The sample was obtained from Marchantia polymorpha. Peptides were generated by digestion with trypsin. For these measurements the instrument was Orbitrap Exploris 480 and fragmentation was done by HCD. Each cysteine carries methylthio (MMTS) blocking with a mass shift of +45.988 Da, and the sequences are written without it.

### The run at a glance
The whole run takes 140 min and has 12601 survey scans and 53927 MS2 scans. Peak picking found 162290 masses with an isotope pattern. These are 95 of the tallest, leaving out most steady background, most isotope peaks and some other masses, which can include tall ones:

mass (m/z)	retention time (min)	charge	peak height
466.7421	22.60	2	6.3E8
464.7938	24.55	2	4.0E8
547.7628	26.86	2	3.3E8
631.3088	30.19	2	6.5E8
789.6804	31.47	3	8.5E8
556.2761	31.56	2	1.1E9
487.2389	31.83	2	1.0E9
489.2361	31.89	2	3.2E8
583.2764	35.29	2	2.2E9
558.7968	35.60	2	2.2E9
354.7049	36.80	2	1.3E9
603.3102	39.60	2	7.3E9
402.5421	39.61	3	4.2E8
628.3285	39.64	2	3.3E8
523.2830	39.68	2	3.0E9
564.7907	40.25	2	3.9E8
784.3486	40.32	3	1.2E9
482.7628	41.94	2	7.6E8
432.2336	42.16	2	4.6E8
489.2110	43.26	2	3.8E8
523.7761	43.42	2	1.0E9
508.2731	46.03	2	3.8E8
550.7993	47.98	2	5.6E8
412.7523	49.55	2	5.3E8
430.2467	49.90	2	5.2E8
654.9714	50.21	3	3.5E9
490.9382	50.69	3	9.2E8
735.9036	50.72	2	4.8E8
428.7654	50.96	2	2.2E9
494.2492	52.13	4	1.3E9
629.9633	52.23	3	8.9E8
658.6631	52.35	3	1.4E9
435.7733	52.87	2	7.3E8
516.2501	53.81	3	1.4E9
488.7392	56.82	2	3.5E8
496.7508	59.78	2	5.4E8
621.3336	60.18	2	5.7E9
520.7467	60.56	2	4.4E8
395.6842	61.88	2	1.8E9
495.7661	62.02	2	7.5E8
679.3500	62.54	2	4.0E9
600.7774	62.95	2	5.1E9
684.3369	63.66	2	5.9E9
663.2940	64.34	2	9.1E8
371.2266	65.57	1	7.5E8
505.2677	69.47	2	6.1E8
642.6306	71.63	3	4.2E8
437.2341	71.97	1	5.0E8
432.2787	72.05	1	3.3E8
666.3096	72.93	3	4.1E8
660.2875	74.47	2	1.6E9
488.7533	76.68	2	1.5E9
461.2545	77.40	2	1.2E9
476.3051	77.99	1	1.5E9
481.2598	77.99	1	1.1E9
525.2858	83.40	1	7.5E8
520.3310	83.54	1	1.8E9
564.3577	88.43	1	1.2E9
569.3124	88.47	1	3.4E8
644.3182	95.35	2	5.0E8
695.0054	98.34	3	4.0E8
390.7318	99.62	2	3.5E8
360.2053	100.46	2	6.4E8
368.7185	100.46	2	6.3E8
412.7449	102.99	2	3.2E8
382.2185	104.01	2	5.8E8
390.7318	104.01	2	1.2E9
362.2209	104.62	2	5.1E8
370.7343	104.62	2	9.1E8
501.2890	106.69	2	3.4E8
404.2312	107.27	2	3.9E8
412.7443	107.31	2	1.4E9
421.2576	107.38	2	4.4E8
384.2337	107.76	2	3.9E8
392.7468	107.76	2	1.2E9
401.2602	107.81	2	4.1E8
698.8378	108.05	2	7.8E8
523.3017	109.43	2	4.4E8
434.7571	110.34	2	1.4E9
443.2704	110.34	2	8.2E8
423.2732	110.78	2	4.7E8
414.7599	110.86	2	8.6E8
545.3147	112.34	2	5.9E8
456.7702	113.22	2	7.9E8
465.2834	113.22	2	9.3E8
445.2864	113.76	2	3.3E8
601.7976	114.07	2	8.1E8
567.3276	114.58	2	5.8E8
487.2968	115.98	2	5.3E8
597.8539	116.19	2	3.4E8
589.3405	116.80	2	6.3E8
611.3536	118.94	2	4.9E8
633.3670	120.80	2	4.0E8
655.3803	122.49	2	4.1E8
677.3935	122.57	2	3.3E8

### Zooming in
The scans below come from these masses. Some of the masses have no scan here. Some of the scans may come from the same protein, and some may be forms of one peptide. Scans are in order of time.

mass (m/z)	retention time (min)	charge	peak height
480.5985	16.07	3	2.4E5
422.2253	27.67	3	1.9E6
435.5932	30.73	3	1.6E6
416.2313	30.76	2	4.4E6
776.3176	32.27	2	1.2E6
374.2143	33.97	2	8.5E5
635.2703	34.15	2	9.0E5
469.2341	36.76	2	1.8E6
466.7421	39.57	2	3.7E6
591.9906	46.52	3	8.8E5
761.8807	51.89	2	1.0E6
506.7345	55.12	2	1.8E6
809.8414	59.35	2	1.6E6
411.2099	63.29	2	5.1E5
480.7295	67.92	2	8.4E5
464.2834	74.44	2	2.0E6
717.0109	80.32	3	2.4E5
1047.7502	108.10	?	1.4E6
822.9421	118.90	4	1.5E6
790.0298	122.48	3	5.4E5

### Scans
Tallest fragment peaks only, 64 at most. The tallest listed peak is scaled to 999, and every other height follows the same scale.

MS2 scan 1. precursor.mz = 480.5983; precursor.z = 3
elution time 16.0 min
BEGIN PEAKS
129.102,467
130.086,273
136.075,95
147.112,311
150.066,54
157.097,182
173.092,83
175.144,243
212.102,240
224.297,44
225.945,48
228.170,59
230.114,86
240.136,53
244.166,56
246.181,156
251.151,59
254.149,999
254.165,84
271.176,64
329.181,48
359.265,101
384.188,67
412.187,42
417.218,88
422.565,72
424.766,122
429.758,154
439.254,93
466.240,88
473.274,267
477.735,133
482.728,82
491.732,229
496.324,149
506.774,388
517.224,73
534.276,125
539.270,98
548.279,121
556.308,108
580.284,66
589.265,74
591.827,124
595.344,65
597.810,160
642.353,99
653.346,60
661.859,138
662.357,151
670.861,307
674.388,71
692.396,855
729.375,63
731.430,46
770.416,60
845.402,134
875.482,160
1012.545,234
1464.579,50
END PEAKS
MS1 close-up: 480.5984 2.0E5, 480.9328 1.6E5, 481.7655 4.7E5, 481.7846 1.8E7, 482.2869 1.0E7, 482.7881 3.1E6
Candidate: VGTAVHNQHHLVK (prob. 0.99)
Identified fragments: y1 (147.11), y2 (246.18), y3 (359.27), y4 (496.32), y7 (875.48), y8 (1012.55), y8++ (506.77), y9++ (556.31), y10++ (591.83), y11++ (642.35), y12++ (670.86), b2 (157.10), b4 (329.18), b11++ (597.81), y1-NH3 (130.09), y2-H2O (228.17), y12-H2O++ (661.86), b3-H2O (240.14), a2 (129.10), int GTA-H2O (212.10), int GTA (230.11), int HNQH (517.22), y12-H2O++ isotope (662.36)

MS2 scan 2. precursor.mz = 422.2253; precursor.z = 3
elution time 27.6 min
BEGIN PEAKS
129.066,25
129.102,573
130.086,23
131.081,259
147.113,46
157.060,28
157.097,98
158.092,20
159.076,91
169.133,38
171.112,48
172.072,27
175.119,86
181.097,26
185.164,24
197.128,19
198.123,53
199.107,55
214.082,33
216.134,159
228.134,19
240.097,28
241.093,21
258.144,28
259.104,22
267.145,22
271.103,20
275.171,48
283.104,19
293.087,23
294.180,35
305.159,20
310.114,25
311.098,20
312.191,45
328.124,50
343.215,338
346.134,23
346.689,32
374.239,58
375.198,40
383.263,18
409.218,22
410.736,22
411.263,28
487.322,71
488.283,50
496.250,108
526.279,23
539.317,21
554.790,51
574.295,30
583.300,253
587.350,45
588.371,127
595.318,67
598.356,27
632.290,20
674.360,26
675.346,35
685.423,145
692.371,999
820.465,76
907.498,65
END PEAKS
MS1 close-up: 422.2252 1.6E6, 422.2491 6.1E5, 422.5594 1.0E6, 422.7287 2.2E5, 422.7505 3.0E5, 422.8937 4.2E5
Candidate: VGGGSSKPVSSFR (prob. 0.99)
Identified fragments: y1 (175.12), y3 (409.22), y4 (496.25), y5 (595.32), y6 (692.37), y6++ (346.69), y7 (820.47), y7++ (410.74), y8 (907.50), y10++ (526.28), y11++ (554.79), y12++ (583.30), b2 (157.10), y1-NH3 (158.09), y2-NH3 (305.16), y6-H2O (674.36), y6-NH3 (675.35), y12-H2O++ (574.30), a2 (129.10), int PV-CO (169.13), int GGG (172.07), int PV (197.13), int SK-H2O (198.12), int SK (216.13), int GGGS (259.10)

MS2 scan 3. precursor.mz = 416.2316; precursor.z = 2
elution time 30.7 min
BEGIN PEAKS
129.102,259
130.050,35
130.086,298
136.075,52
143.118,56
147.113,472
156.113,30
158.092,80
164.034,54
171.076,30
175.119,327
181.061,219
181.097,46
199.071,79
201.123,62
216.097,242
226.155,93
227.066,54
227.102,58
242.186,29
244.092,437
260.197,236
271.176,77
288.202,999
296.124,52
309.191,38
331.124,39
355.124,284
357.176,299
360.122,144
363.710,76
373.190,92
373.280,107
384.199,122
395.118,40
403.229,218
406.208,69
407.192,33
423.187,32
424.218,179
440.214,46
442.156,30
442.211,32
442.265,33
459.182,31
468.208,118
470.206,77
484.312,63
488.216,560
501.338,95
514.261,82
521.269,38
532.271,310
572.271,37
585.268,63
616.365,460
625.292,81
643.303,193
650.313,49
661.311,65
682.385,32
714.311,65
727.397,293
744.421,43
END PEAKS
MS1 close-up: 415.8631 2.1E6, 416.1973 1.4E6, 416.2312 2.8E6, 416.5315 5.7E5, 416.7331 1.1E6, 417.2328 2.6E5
Candidate: SQDQLIK (prob. 0.99)
Identified fragments: y1 (147.11), y2 (260.20), y3 (373.28), y4 (501.34), y5 (616.37), y6 (744.42), b2 (216.10), b3 (331.12), b4 (459.18), b5 (572.27), y1-H2O (129.10), y1-NH3 (130.09), y2-H2O (242.19), y4-NH3 (484.31), y6-NH3 (727.40), y6-H2O++ (363.71), b2-NH3 (199.07), b4-NH3 (442.16), int DQL (357.18)
Probable co-eluting peptide: KPM(+15.99)DPEEDLR, 3+, precursor 415.86. Ions: y1 (175.12), b2 (226.16), y2 (288.20), b3 (373.19), y3 (403.23), b4 (488.22), y4 (532.27), b5 (585.27), y5 (661.31), b6 (714.31)

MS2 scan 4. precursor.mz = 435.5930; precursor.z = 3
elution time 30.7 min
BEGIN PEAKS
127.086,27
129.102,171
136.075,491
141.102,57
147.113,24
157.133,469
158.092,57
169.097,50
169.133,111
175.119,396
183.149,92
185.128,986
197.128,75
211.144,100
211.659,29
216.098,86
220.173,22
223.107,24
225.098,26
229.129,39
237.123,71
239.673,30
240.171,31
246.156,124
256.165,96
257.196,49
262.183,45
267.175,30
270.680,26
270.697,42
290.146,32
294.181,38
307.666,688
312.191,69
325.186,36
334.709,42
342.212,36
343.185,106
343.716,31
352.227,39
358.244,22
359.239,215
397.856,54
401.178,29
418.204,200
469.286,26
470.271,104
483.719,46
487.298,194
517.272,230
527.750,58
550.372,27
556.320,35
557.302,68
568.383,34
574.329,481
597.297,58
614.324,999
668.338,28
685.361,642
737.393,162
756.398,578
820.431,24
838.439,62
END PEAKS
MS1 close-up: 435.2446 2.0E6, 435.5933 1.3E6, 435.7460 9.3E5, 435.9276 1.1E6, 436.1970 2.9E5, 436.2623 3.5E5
Candidate: KKPLTYSQLAR (prob. 0.99)
Identified fragments: y1 (175.12), y2 (246.16), y3 (359.24), y4 (487.30), y5 (574.33), y6 (737.39), y7 (838.44), b2 (257.20), b2++ (129.10), b5 (568.38), y1-NH3 (158.09), y2-NH3 (229.13), y3-NH3 (342.21), y4-H2O (469.29), y4-NH3 (470.27), y5-H2O (556.32), y5-NH3 (557.30), y7-H2O (820.43), b2-NH3 (240.17), b5-H2O (550.37), int PLT-H2O (294.18), int PLT (312.19), Y immonium (136.08)
Probable co-eluting peptide: IAAPVQDR, 2+, precursor 435.24. Ions: b2 (185.13), b3 (256.17), y2 (290.15), y3 (418.20), y4 (517.27), y5 (614.32), y6 (685.36), y7 (756.40)

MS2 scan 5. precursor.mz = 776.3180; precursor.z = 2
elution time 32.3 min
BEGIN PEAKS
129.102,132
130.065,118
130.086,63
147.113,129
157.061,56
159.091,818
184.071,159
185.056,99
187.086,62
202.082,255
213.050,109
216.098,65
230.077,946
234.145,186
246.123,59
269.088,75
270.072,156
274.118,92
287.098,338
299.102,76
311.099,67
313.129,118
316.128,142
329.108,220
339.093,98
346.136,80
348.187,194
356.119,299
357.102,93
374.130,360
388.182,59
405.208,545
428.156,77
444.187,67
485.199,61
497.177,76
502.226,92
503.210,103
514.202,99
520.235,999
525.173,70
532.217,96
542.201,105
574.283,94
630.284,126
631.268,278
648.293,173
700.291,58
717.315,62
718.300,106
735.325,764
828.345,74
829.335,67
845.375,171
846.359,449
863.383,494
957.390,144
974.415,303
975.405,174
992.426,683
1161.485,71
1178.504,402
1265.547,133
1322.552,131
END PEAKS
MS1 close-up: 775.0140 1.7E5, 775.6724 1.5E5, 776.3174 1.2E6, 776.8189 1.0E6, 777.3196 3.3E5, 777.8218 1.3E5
Candidate: NDGSWEQSQN(+0.98)GNSK (prob. 0.99)
Identified fragments: y1 (147.11), y2 (234.15), y3 (348.19), y4 (405.21), y5 (520.24), y6 (648.29), y7 (735.33), y8 (863.38), y9 (992.43), y10 (1178.50), y11 (1265.55), y12 (1322.55), b2 (230.08), b3 (287.10), b4 (374.13), y1-H2O (129.10), y1-NH3 (130.09), y4-NH3 (388.18), y5-H2O (502.23), y5-NH3 (503.21), y6-H2O (630.28), y6-NH3 (631.27), y7-H2O (717.32), y7-NH3 (718.30), y8-H2O (845.38), y8-NH3 (846.36), y9-H2O (974.42), y9-NH3 (975.41), y10-NH3 (1161.49), b2-NH3 (213.05), b3-H2O (269.09), b3-NH3 (270.07), b4-H2O (356.12), b4-NH3 (357.10), b5-H2O (542.20), a2 (202.08), a4 (346.14), int QS (216.10), int SW-CO (246.12), int SW (274.12), int WE (316.13), int WEQ (444.19), W immonium (159.09)

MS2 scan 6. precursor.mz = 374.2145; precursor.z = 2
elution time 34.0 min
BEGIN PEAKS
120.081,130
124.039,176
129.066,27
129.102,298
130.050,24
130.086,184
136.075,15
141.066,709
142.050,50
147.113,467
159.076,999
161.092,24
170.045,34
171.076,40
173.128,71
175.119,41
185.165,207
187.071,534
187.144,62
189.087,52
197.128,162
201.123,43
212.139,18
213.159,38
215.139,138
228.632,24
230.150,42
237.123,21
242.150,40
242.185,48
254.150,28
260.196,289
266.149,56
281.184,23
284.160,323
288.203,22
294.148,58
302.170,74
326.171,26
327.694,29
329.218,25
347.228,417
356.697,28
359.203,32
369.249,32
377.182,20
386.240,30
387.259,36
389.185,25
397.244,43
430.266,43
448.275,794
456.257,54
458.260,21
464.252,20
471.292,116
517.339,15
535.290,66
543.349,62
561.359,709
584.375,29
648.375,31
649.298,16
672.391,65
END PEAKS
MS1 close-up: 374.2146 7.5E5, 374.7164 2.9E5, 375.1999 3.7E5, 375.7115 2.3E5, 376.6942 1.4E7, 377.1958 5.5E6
Candidate: GEITSLK (prob. 0.90)
Identified fragments: y1 (147.11), y2 (260.20), y3 (347.23), y4 (448.28), y5 (561.36), y5++ (281.18), b2 (187.07), y1-H2O (129.10), y1-NH3 (130.09), y2-H2O (242.19), y3-H2O (329.22), y4-H2O (430.27), y5-H2O (543.35), y6-H2O (672.39), a2 (159.08), int TS-CO (161.09), int TS-H2O (171.08), int SL-CO (173.13), int IT-CO (187.14), int TS (189.09), int IT-H2O (197.13), int SL (201.12), int IT (215.14), int ITS-H2O (284.16), int ITS (302.17)

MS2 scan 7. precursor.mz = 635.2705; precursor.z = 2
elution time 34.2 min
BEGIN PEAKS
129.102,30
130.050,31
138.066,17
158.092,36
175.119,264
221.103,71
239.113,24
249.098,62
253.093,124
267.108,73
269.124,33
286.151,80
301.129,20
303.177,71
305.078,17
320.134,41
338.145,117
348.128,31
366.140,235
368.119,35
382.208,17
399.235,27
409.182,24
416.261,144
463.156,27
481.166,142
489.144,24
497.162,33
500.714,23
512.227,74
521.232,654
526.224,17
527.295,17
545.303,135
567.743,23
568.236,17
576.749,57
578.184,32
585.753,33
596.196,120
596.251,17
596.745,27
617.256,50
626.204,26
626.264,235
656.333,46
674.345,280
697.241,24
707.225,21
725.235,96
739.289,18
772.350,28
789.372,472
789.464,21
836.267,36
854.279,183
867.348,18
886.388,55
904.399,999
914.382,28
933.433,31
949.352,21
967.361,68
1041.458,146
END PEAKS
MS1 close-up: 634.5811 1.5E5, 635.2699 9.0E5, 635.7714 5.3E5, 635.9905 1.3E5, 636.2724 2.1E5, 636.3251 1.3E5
Candidate: (+42.01)-GEHDDEELQR (prob. 0.99)
Identified fragments: y1 (175.12), y2 (303.18), y3 (416.26), y4 (545.30), y5 (674.35), y6 (789.37), y7 (904.40), y8 (1041.46), y8++ (521.23), y9++ (585.75), b3 (366.14), b4 (481.17), b5 (596.20), b6 (725.24), b7 (854.28), b8 (967.36), y1-NH3 (158.09), y2-NH3 (286.15), y3-NH3 (399.24), y4-H2O (527.30), y5-H2O (656.33), y6-NH3 (772.35), y7-H2O (886.39), y8-H2O++ (512.23), y9-H2O++ (576.75), b3-H2O (348.13), b4-H2O (463.16), b5-H2O (578.18), b6-H2O (707.23), b7-H2O (836.27), b8-H2O (949.35), a3 (338.15), a6 (697.24), parent-H2O++ (626.26), int EH-CO (239.11), int EH-H2O (249.10), int HD (253.09), int EH (267.11), int HDD (368.12), int DDEE (489.14), int EHDD (497.16)

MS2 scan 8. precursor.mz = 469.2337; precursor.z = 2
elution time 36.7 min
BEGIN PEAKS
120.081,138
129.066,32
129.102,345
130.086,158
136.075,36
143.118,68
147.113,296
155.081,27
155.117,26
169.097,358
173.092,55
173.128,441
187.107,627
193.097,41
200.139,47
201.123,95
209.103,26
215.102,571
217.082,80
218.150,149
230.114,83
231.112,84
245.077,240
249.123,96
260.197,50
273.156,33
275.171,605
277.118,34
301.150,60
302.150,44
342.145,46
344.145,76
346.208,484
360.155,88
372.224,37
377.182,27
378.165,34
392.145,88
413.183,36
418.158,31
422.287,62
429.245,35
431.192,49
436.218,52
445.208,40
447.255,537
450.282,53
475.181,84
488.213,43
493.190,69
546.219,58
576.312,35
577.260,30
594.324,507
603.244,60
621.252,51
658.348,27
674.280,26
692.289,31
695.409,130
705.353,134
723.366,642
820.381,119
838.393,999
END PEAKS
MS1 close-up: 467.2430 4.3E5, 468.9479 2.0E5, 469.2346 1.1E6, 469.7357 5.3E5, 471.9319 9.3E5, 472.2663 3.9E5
Candidate: VDEFSAAAK (prob. 0.98)
Identified fragments: y1 (147.11), y2 (218.15), y5 (447.26), y6 (594.32), y7 (723.37), y8 (838.39), b2 (215.10), b3 (344.15), y1-H2O (129.10), y1-NH3 (130.09), y2-H2O (200.14), y2-NH3 (201.12), y5-H2O (429.25), y6-H2O (576.31), y7-H2O (705.35), y8-H2O (820.38), a2 (187.11), int DE-CO (217.08), int SAA (230.11), int DE (245.08), int EF-CO (249.12), int EF (277.12), int SAAA (301.15), int FSAA (377.18), int DEF (392.15), F immonium (120.08)

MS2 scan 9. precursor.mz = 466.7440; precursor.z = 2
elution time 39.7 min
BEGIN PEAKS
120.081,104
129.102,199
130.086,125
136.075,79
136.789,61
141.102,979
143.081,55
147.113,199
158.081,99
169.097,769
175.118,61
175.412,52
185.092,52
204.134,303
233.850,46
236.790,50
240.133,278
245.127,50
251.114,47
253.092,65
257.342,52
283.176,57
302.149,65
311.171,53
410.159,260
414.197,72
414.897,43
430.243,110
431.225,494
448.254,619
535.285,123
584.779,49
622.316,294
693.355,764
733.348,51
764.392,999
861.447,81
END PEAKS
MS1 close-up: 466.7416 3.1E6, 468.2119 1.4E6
Candidate: APAASSPFGK (prob. 0.99)
Identified fragments: y1 (147.11), y2 (204.13), y4 (448.25), y5 (535.29), y6 (622.32), y7 (693.36), y8 (764.39), y9 (861.45), y9++ (431.23), b2 (169.10), b3 (240.13), b4 (311.17), y1-H2O (129.10), y1-NH3 (130.09), y4-H2O (430.24), a2 (141.10), a4 (283.18), int AA (143.08), int SP (185.09), int PF (245.13), int PFG (302.15), int PAASS (414.20), F immonium (120.08)

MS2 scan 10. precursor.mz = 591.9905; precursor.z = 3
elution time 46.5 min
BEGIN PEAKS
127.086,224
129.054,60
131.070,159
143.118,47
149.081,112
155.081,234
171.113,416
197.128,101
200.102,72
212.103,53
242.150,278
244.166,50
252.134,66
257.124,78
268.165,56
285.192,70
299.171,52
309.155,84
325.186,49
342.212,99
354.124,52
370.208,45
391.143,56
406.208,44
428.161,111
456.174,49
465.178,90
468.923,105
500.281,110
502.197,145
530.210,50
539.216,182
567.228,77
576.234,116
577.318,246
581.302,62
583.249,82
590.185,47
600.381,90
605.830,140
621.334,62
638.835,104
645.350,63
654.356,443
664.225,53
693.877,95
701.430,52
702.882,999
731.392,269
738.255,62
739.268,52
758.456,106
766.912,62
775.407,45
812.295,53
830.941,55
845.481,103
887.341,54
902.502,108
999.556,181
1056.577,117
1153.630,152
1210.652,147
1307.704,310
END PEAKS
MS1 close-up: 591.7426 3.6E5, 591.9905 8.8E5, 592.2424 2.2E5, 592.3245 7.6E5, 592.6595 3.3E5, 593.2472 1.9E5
Candidate: LGAAGPPGPGPGSGTSLRPK (prob. 0.99)
Identified fragments: y2 (244.17), y5 (600.38), y6 (701.43), y7 (758.46), y8 (845.48), y9 (902.50), y10 (999.56), y10++ (500.28), y11 (1056.58), y12 (1153.63), y12++ (577.32), y13 (1210.65), y13++ (605.83), y14 (1307.70), y14++ (654.36), y15++ (702.88), y16++ (731.39), y17++ (766.91), y19++ (830.94), b2 (171.11), b3 (242.15), b5 (370.21), b8 (621.33), b10 (775.41), y6-H2O++ (342.21), y14-H2O++ (645.35), y15-H2O++ (693.88), a2 (143.12), int GP-CO (127.09), int GP (155.08), int GAA (200.10), int GPG (212.10), int GPP (252.13), int GAAG (257.12), int GPPG (309.16), int PPGPG (406.21)

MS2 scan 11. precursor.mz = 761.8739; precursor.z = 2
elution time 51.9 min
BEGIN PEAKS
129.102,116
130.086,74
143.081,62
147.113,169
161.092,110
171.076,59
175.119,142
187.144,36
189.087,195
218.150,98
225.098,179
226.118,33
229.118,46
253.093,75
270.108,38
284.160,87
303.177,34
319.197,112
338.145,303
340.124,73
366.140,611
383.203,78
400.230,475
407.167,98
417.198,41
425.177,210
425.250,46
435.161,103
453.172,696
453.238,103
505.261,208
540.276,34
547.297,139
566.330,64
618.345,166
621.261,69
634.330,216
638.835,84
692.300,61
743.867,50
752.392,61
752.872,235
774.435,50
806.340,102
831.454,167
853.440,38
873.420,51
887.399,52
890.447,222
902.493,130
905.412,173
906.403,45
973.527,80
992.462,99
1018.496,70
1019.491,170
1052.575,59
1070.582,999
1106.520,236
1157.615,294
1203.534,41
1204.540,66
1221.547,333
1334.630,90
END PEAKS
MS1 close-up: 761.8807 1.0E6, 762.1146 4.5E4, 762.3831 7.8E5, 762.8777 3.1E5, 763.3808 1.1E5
Candidate: (+42.01)-ADHSPAAGGVIGETAK (prob. 0.99)
Identified fragments: y1 (147.11), y2 (218.15), y3 (319.20), y5 (505.26), y6 (618.35), y8 (774.44), y9 (831.45), y10 (902.49), y11 (973.53), y12 (1070.58), y13 (1157.62), b3 (366.14), b4 (453.17), b6 (621.26), b7 (692.30), b9 (806.34), b10 (905.41), b11 (1018.50), y1-H2O (129.10), y1-NH3 (130.09), y12-H2O (1052.58), y14-H2O++ (638.84), b4-H2O (435.16), b10-H2O (887.40), a3 (338.15), a4 (425.18), parent-H2O++ (752.87), int AA (143.08), int HS (225.10), int DH (253.09), int DHS (340.12)
Probable co-eluting peptide: STLDSEQQSFPQR, 2+, precursor 761.86. Ions: y1 (175.12), b2 (189.09), y2 (303.18), y3 (400.23), b4 (417.20), y4 (547.30), y5 (634.33), y7 (890.45), y8 (1019.49), y9 (1106.52), y10 (1221.55), y11 (1334.63)

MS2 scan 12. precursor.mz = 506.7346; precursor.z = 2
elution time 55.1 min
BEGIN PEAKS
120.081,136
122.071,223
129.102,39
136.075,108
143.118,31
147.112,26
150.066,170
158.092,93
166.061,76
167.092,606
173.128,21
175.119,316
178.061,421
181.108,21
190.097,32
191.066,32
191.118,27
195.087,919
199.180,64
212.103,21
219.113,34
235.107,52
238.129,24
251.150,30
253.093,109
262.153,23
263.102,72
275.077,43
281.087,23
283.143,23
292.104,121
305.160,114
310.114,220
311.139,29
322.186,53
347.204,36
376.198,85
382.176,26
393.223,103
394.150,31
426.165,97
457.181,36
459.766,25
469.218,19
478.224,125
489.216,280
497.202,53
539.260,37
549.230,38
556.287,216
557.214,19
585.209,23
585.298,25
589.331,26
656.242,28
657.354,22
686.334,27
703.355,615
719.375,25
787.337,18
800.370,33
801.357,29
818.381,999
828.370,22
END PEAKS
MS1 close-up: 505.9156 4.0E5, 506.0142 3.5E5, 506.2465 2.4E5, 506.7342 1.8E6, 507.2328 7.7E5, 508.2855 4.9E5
Candidate: GHDFYAFR (prob. 0.99)
Identified fragments: y1 (175.12), y2 (322.19), y3 (393.22), y4 (556.29), y5 (703.36), y6 (818.38), y7++ (478.22), b2 (195.09), b3 (310.11), b4 (457.18), y1-NH3 (158.09), y2-NH3 (305.16), y3-NH3 (376.20), y4-NH3 (539.26), y5-NH3 (686.33), y6-H2O (800.37), y6-NH3 (801.36), y7-H2O++ (469.22), b3-H2O (292.10), a2 (167.09), int AF-CO (191.12), int AF (219.11), int YA (235.11), int HD (253.09), int DF (263.10), int FY-CO (283.14), int FY (311.14), int FYA (382.18), int DFY (426.17), int DFYA (497.20), F immonium (120.08), Y immonium (136.08)

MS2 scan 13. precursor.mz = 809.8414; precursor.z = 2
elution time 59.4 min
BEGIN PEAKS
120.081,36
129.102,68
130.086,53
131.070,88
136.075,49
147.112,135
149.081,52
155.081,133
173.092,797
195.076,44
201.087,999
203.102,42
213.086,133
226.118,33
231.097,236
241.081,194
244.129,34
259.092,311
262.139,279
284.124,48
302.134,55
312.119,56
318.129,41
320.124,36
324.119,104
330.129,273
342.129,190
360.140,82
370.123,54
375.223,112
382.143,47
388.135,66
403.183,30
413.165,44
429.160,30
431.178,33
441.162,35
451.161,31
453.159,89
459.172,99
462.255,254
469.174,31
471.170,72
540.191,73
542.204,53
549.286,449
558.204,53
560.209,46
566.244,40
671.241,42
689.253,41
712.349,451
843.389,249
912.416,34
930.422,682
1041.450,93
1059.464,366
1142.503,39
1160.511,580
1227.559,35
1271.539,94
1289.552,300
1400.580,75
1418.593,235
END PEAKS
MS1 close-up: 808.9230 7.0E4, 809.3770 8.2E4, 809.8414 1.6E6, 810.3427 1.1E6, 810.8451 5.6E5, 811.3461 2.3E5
Candidate: AEEETESMYSSIDK (prob. 0.99)
Identified fragments: y1 (147.11), y2 (262.14), y3 (375.22), y4 (462.26), y5 (549.29), y6 (712.35), y7 (843.39), y8 (930.42), y9 (1059.46), y10 (1160.51), y11 (1289.55), y12 (1418.59), b2 (201.09), b3 (330.13), b4 (459.17), y1-H2O (129.10), y1-NH3 (130.09), y2-H2O (244.13), y8-H2O (912.42), y9-H2O (1041.45), y10-H2O (1142.50), y11-H2O (1271.54), y12-H2O (1400.58), b3-H2O (312.12), b4-H2O (441.16), b5-H2O (542.20), a2 (173.09), a3 (302.13), a4 (431.18), int ET-CO (203.10), int ET-H2O (213.09), int ET (231.10), int EE-H2O (241.08), int EE (259.09), int TES (318.13), int EET-H2O (342.13), int EET (360.14), int EEE-H2O (370.12), int SMY (382.14), int EEE (388.14), int SSID (403.18), int SMYS (469.17), Y immonium (136.08)

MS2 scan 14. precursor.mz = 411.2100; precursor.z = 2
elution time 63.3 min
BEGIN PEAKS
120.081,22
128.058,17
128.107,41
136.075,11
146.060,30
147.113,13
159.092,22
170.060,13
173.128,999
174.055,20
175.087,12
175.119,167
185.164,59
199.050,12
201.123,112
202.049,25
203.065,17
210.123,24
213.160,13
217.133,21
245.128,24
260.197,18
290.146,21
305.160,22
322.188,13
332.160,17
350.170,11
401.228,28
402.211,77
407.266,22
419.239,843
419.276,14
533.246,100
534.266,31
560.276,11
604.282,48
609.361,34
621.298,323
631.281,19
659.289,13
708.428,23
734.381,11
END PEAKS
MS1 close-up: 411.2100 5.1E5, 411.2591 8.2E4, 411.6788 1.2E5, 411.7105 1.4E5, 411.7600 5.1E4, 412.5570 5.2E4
Candidate: SLSDPFR (prob. 0.99)
Identified fragments: y1 (175.12), y2 (322.19), y3 (419.24), y4 (534.27), y5 (621.30), y6 (734.38), b2 (201.12), y2-NH3 (305.16), y3-H2O (401.23), a2 (173.13), int SD (203.07), int PF-CO (217.13), int PF (245.13), F immonium (120.08)

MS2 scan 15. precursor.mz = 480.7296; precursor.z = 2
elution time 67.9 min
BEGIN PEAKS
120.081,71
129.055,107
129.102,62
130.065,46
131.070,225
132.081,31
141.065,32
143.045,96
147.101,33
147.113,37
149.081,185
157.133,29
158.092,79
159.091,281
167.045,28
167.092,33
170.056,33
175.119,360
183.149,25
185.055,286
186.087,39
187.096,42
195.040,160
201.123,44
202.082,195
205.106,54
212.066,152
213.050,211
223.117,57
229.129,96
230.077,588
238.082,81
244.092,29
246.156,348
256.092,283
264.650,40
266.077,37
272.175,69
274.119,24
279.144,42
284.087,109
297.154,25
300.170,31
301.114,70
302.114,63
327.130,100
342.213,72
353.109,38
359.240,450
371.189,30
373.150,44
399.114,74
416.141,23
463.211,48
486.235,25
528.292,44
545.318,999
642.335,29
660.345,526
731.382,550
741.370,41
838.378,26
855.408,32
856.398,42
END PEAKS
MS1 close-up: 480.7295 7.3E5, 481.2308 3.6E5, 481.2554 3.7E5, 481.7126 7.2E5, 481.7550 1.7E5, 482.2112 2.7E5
Candidate: DNADWLAR (prob. 0.99)
Identified fragments: y1 (175.12), y2 (246.16), y3 (359.24), y4 (545.32), y5 (660.35), y6 (731.38), b2 (230.08), b3 (301.11), b4 (416.14), y1-NH3 (158.09), y2-NH3 (229.13), y3-NH3 (342.21), y4-NH3 (528.29), y4-NH3++ (264.65), y5-H2O (642.34), b2-H2O (212.07), b2-NH3 (213.05), b3-NH3 (284.09), b4-NH3 (399.11), a2 (202.08), int NA (186.09), int WL-CO (272.18), int DW-CO (274.12), int WL (300.17), int DW (302.11), int ADW (373.15), int ADWL (486.24), W immonium (159.09)

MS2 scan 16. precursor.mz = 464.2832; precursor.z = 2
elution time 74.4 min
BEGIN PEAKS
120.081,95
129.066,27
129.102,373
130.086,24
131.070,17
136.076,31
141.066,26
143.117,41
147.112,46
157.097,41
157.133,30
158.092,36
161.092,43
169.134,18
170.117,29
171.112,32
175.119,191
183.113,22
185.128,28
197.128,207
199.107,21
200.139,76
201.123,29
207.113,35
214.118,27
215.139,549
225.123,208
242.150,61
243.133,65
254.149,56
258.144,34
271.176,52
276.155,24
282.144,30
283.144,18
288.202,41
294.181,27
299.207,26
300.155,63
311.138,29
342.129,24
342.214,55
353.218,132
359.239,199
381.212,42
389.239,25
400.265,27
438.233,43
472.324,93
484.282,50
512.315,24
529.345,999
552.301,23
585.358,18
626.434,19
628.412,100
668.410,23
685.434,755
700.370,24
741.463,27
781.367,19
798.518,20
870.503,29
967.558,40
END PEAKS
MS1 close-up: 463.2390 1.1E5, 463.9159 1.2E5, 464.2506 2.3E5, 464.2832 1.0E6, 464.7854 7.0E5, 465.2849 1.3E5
Candidate: LTPSGLALR (prob. 0.95)
Identified fragments: y1 (175.12), y2 (288.20), y3 (359.24), y4 (472.32), y5 (529.35), b2 (215.14), y1-NH3 (158.09), y2-NH3 (271.18), y3-NH3 (342.21), y5-NH3 (512.32), b2-H2O (197.13), b3-H2O (294.18), b4-H2O (381.21), b5-H2O (438.23), int GL-CO (143.12), int LA-CO (157.13), int GL (171.11), int LA (185.13), int TP (199.11), int GLA (242.15), int SGL (258.14)

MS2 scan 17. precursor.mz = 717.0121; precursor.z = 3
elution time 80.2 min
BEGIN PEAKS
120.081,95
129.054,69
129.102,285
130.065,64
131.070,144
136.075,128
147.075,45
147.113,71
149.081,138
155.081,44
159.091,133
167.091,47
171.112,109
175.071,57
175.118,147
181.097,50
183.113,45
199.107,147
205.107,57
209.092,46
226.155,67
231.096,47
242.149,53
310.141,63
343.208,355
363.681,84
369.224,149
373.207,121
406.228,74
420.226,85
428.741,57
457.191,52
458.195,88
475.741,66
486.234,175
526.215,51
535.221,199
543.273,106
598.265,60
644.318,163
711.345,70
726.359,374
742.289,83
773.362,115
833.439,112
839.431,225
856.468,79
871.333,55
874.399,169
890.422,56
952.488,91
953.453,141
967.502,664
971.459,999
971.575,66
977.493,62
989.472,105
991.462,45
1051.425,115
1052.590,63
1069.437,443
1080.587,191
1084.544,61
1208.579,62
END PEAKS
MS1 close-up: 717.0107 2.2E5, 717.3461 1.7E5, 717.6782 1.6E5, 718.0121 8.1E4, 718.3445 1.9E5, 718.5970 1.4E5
Candidate: KPPGTMNLQIPTETMS(+79.97)PAR (prob. 0.98)
Identified fragments: y1 (175.12), y3 (343.21), y6 (742.29), y7 (871.33), y9 (1069.44), y9++ (535.22), b2 (226.16), b7 (726.36), b7++ (363.68), b8 (839.43), b8++ (420.23), b9 (967.50), b10 (1080.59), y5-H3PO4 (543.27), y6-H3PO4 (644.32), y7-H3PO4 (773.36), y8-H3PO4 (874.40), y9-H3PO4 (971.46), y9-H2O (1051.43), y9-H3PO4++ (486.23), y9-H2O++ (526.22), y10-H3PO4 (1084.54), b9-NH3++ (475.74), a10 (1052.59), int PG (155.08), int PT-CO (171.11), int PT-H2O (181.10), int PT (199.11), int TE (231.10), int LQ (242.15), int PPGTMN (598.27)

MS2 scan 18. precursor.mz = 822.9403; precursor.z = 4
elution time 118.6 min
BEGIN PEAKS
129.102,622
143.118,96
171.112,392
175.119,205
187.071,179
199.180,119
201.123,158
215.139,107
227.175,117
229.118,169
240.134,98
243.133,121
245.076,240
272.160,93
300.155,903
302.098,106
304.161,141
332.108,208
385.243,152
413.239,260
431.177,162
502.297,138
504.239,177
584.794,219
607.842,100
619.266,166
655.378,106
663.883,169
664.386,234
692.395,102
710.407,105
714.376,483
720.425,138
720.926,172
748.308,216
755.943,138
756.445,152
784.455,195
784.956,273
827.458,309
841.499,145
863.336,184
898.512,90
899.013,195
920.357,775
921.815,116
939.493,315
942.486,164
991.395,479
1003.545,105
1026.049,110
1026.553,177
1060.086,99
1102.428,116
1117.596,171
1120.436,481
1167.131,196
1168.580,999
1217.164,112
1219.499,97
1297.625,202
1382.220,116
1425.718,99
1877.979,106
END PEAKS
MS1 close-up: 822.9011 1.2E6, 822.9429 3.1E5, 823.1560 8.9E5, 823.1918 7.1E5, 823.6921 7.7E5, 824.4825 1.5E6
Candidate: IGELLSDEVVDLKPILEKEPEDLPDEVVR (prob. 0.99)
Identified fragments: y1 (175.12), y4 (502.30), y6 (714.38), y7 (827.46), y8 (942.49), y10 (1168.58), y10++ (584.79), y11 (1297.63), y12 (1425.72), y16 (1877.98), y16++ (939.49), y17++ (1003.55), y18++ (1060.09), y19++ (1117.60), y20++ (1167.13), y24++ (1382.22), y24+++ (921.82), b2 (171.11), b3 (300.16), b4 (413.24), a2 (143.12), a3 (272.16), a4 (385.24), int GE (187.07), int LL-CO (199.18), int LS (201.12), int EL-CO (215.14), int LL (227.18), int EV (229.12), int EL (243.13), int DE (245.08), int SDE (332.11), int SDEV (431.18), int PILEKE (710.41)
Probable co-eluting peptide: KATSTKPADLLSLLAGLDEGSVEAGDEDAEER, 4+, precursor 822.66. Ions: y2 (304.16), y4 (504.24), y5 (619.27), y6 (748.31), y7 (863.34), y8 (920.36), y9 (991.40), y10 (1120.44), y11 (1219.50)

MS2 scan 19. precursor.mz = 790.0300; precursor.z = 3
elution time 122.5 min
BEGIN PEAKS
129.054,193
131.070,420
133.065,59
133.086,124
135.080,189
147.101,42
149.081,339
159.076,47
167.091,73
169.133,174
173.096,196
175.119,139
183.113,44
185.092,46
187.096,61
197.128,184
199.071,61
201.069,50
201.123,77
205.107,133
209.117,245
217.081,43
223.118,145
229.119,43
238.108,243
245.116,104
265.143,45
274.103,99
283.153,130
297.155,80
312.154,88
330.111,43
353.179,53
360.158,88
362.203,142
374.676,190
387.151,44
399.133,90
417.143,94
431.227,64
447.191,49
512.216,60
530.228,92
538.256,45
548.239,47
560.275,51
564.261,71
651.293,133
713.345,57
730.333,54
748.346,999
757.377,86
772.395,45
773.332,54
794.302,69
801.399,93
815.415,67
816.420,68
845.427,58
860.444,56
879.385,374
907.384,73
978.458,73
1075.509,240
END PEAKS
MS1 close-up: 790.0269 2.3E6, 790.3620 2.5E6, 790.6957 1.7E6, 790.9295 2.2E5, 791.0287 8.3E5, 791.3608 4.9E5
Candidate: ESMSLMDLISADPVMPSSDGSAK (prob. 0.99)
Identified fragments: y4 (362.20), y6 (564.26), y7 (651.29), y8 (748.35), y8++ (374.68), y9 (879.39), y10 (978.46), y11 (1075.51), y11++ (538.26), b2 (217.08), b5 (548.24), b7 (794.30), b8 (907.38), y2-NH3 (201.12), y8-H2O (730.33), b2-H2O (199.07), b3-H2O (330.11), b4-H2O (417.14), b5-H2O (530.23), int SAD (274.10), int DPV (312.15), int LMD (360.16), int PSSD (387.15), int SLMD (447.19)

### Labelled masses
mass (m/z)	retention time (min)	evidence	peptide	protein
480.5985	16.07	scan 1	VGTAVHNQHHLVK	Sigma 54 modulation/S30EA ribosomal protein C-terminal domain-containing protein (A0A176W9G9)
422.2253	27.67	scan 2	VGGGSSKPVSSFR	SH3 domain-containing protein (A0A176VEG8)
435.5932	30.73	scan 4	KKPLTYSQLAR	SH3 domain-containing protein (A0A176VEG8)
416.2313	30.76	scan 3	SQDQLIK	SH3 domain-containing protein (A0A176VEG8)
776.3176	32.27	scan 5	NDGSWEQSQN(+0.98)GNSK	Sigma 54 modulation/S30EA ribosomal protein C-terminal domain-containing protein (A0A176W9G9)
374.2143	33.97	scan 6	GEITSLK	C-terminal of Roc (COR) domain-containing protein (A0A679E1S7)
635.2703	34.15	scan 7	(+42.01)-GEHDDEELQR	Deubiquitinating enzyme MINDY-3/4 conserved domain-containing protein (A0A176VHR9)
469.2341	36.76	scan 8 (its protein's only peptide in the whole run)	VDEFSAAAK	Uncharacterized protein (A0A176WFY6) (rests on one peptide)
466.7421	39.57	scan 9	APAASSPFGK	SH3 domain-containing protein (A0A176VEG8)
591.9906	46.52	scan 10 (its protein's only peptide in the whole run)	LGAAGPPGPGPGSGTSLRPK	Rho-GAP domain-containing protein (A0A176WE20) (rests on one peptide)
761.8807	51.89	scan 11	(+42.01)-ADHSPAAGGVIGETAK	Pathogen-related protein (A0A176VDQ5)
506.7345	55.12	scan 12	GHDFYAFR	Sigma 54 modulation/S30EA ribosomal protein C-terminal domain-containing protein (A0A176W9G9)
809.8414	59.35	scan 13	AEEETESMYSSIDK	Sigma 54 modulation/S30EA ribosomal protein C-terminal domain-containing protein (A0A176W9G9)
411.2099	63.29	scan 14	SLSDPFR	Pathogen-related protein (A0A176VDQ5)
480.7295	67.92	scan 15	DNADWLAR	CRM domain-containing protein (A0A176VTK8)
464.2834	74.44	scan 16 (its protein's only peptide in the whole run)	LTPSGLALR	procollagen-proline 4-dioxygenase (A0A176WPW0) (rests on one peptide)
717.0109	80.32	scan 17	KPPGTMNLQIPTETMS(+79.97)PAR	SH3 domain-containing protein (A0A176VEG8)
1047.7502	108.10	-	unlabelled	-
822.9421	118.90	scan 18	IGELLSDEVVDLKPILEKEPEDLPDEVVR	Sigma 54 modulation/S30EA ribosomal protein C-terminal domain-containing protein (A0A176W9G9)
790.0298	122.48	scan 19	ESMSLMDLISADPVMPSSDGSAK	SH3 domain-containing protein (A0A176VEG8)

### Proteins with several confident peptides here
- Scans 1, 5, 12, 13 and 18: 5 peptides of Sigma 54 modulation/S30EA ribosomal protein C-terminal domain-containing protein (AXG93_1513s1140, A0A176W9G9). These scans cover residues 122-134, 170-183, 214-242, 264-271 and 296-309 of its 311 residues.
- Scans 2, 3, 4, 9, 17 and 19: 6 peptides of SH3 domain-containing protein (AXG93_909s1190, A0A176VEG8). These scans cover residues 17-58, 74-84, 860-866, 1079-1088 and 1096-1108 of its 1214 residues.
- Scans 11 and 14: 2 peptides of Pathogen-related protein (AXG93_2623s1010, A0A176VDQ5). These scans cover residues 2-24 of its 252 residues.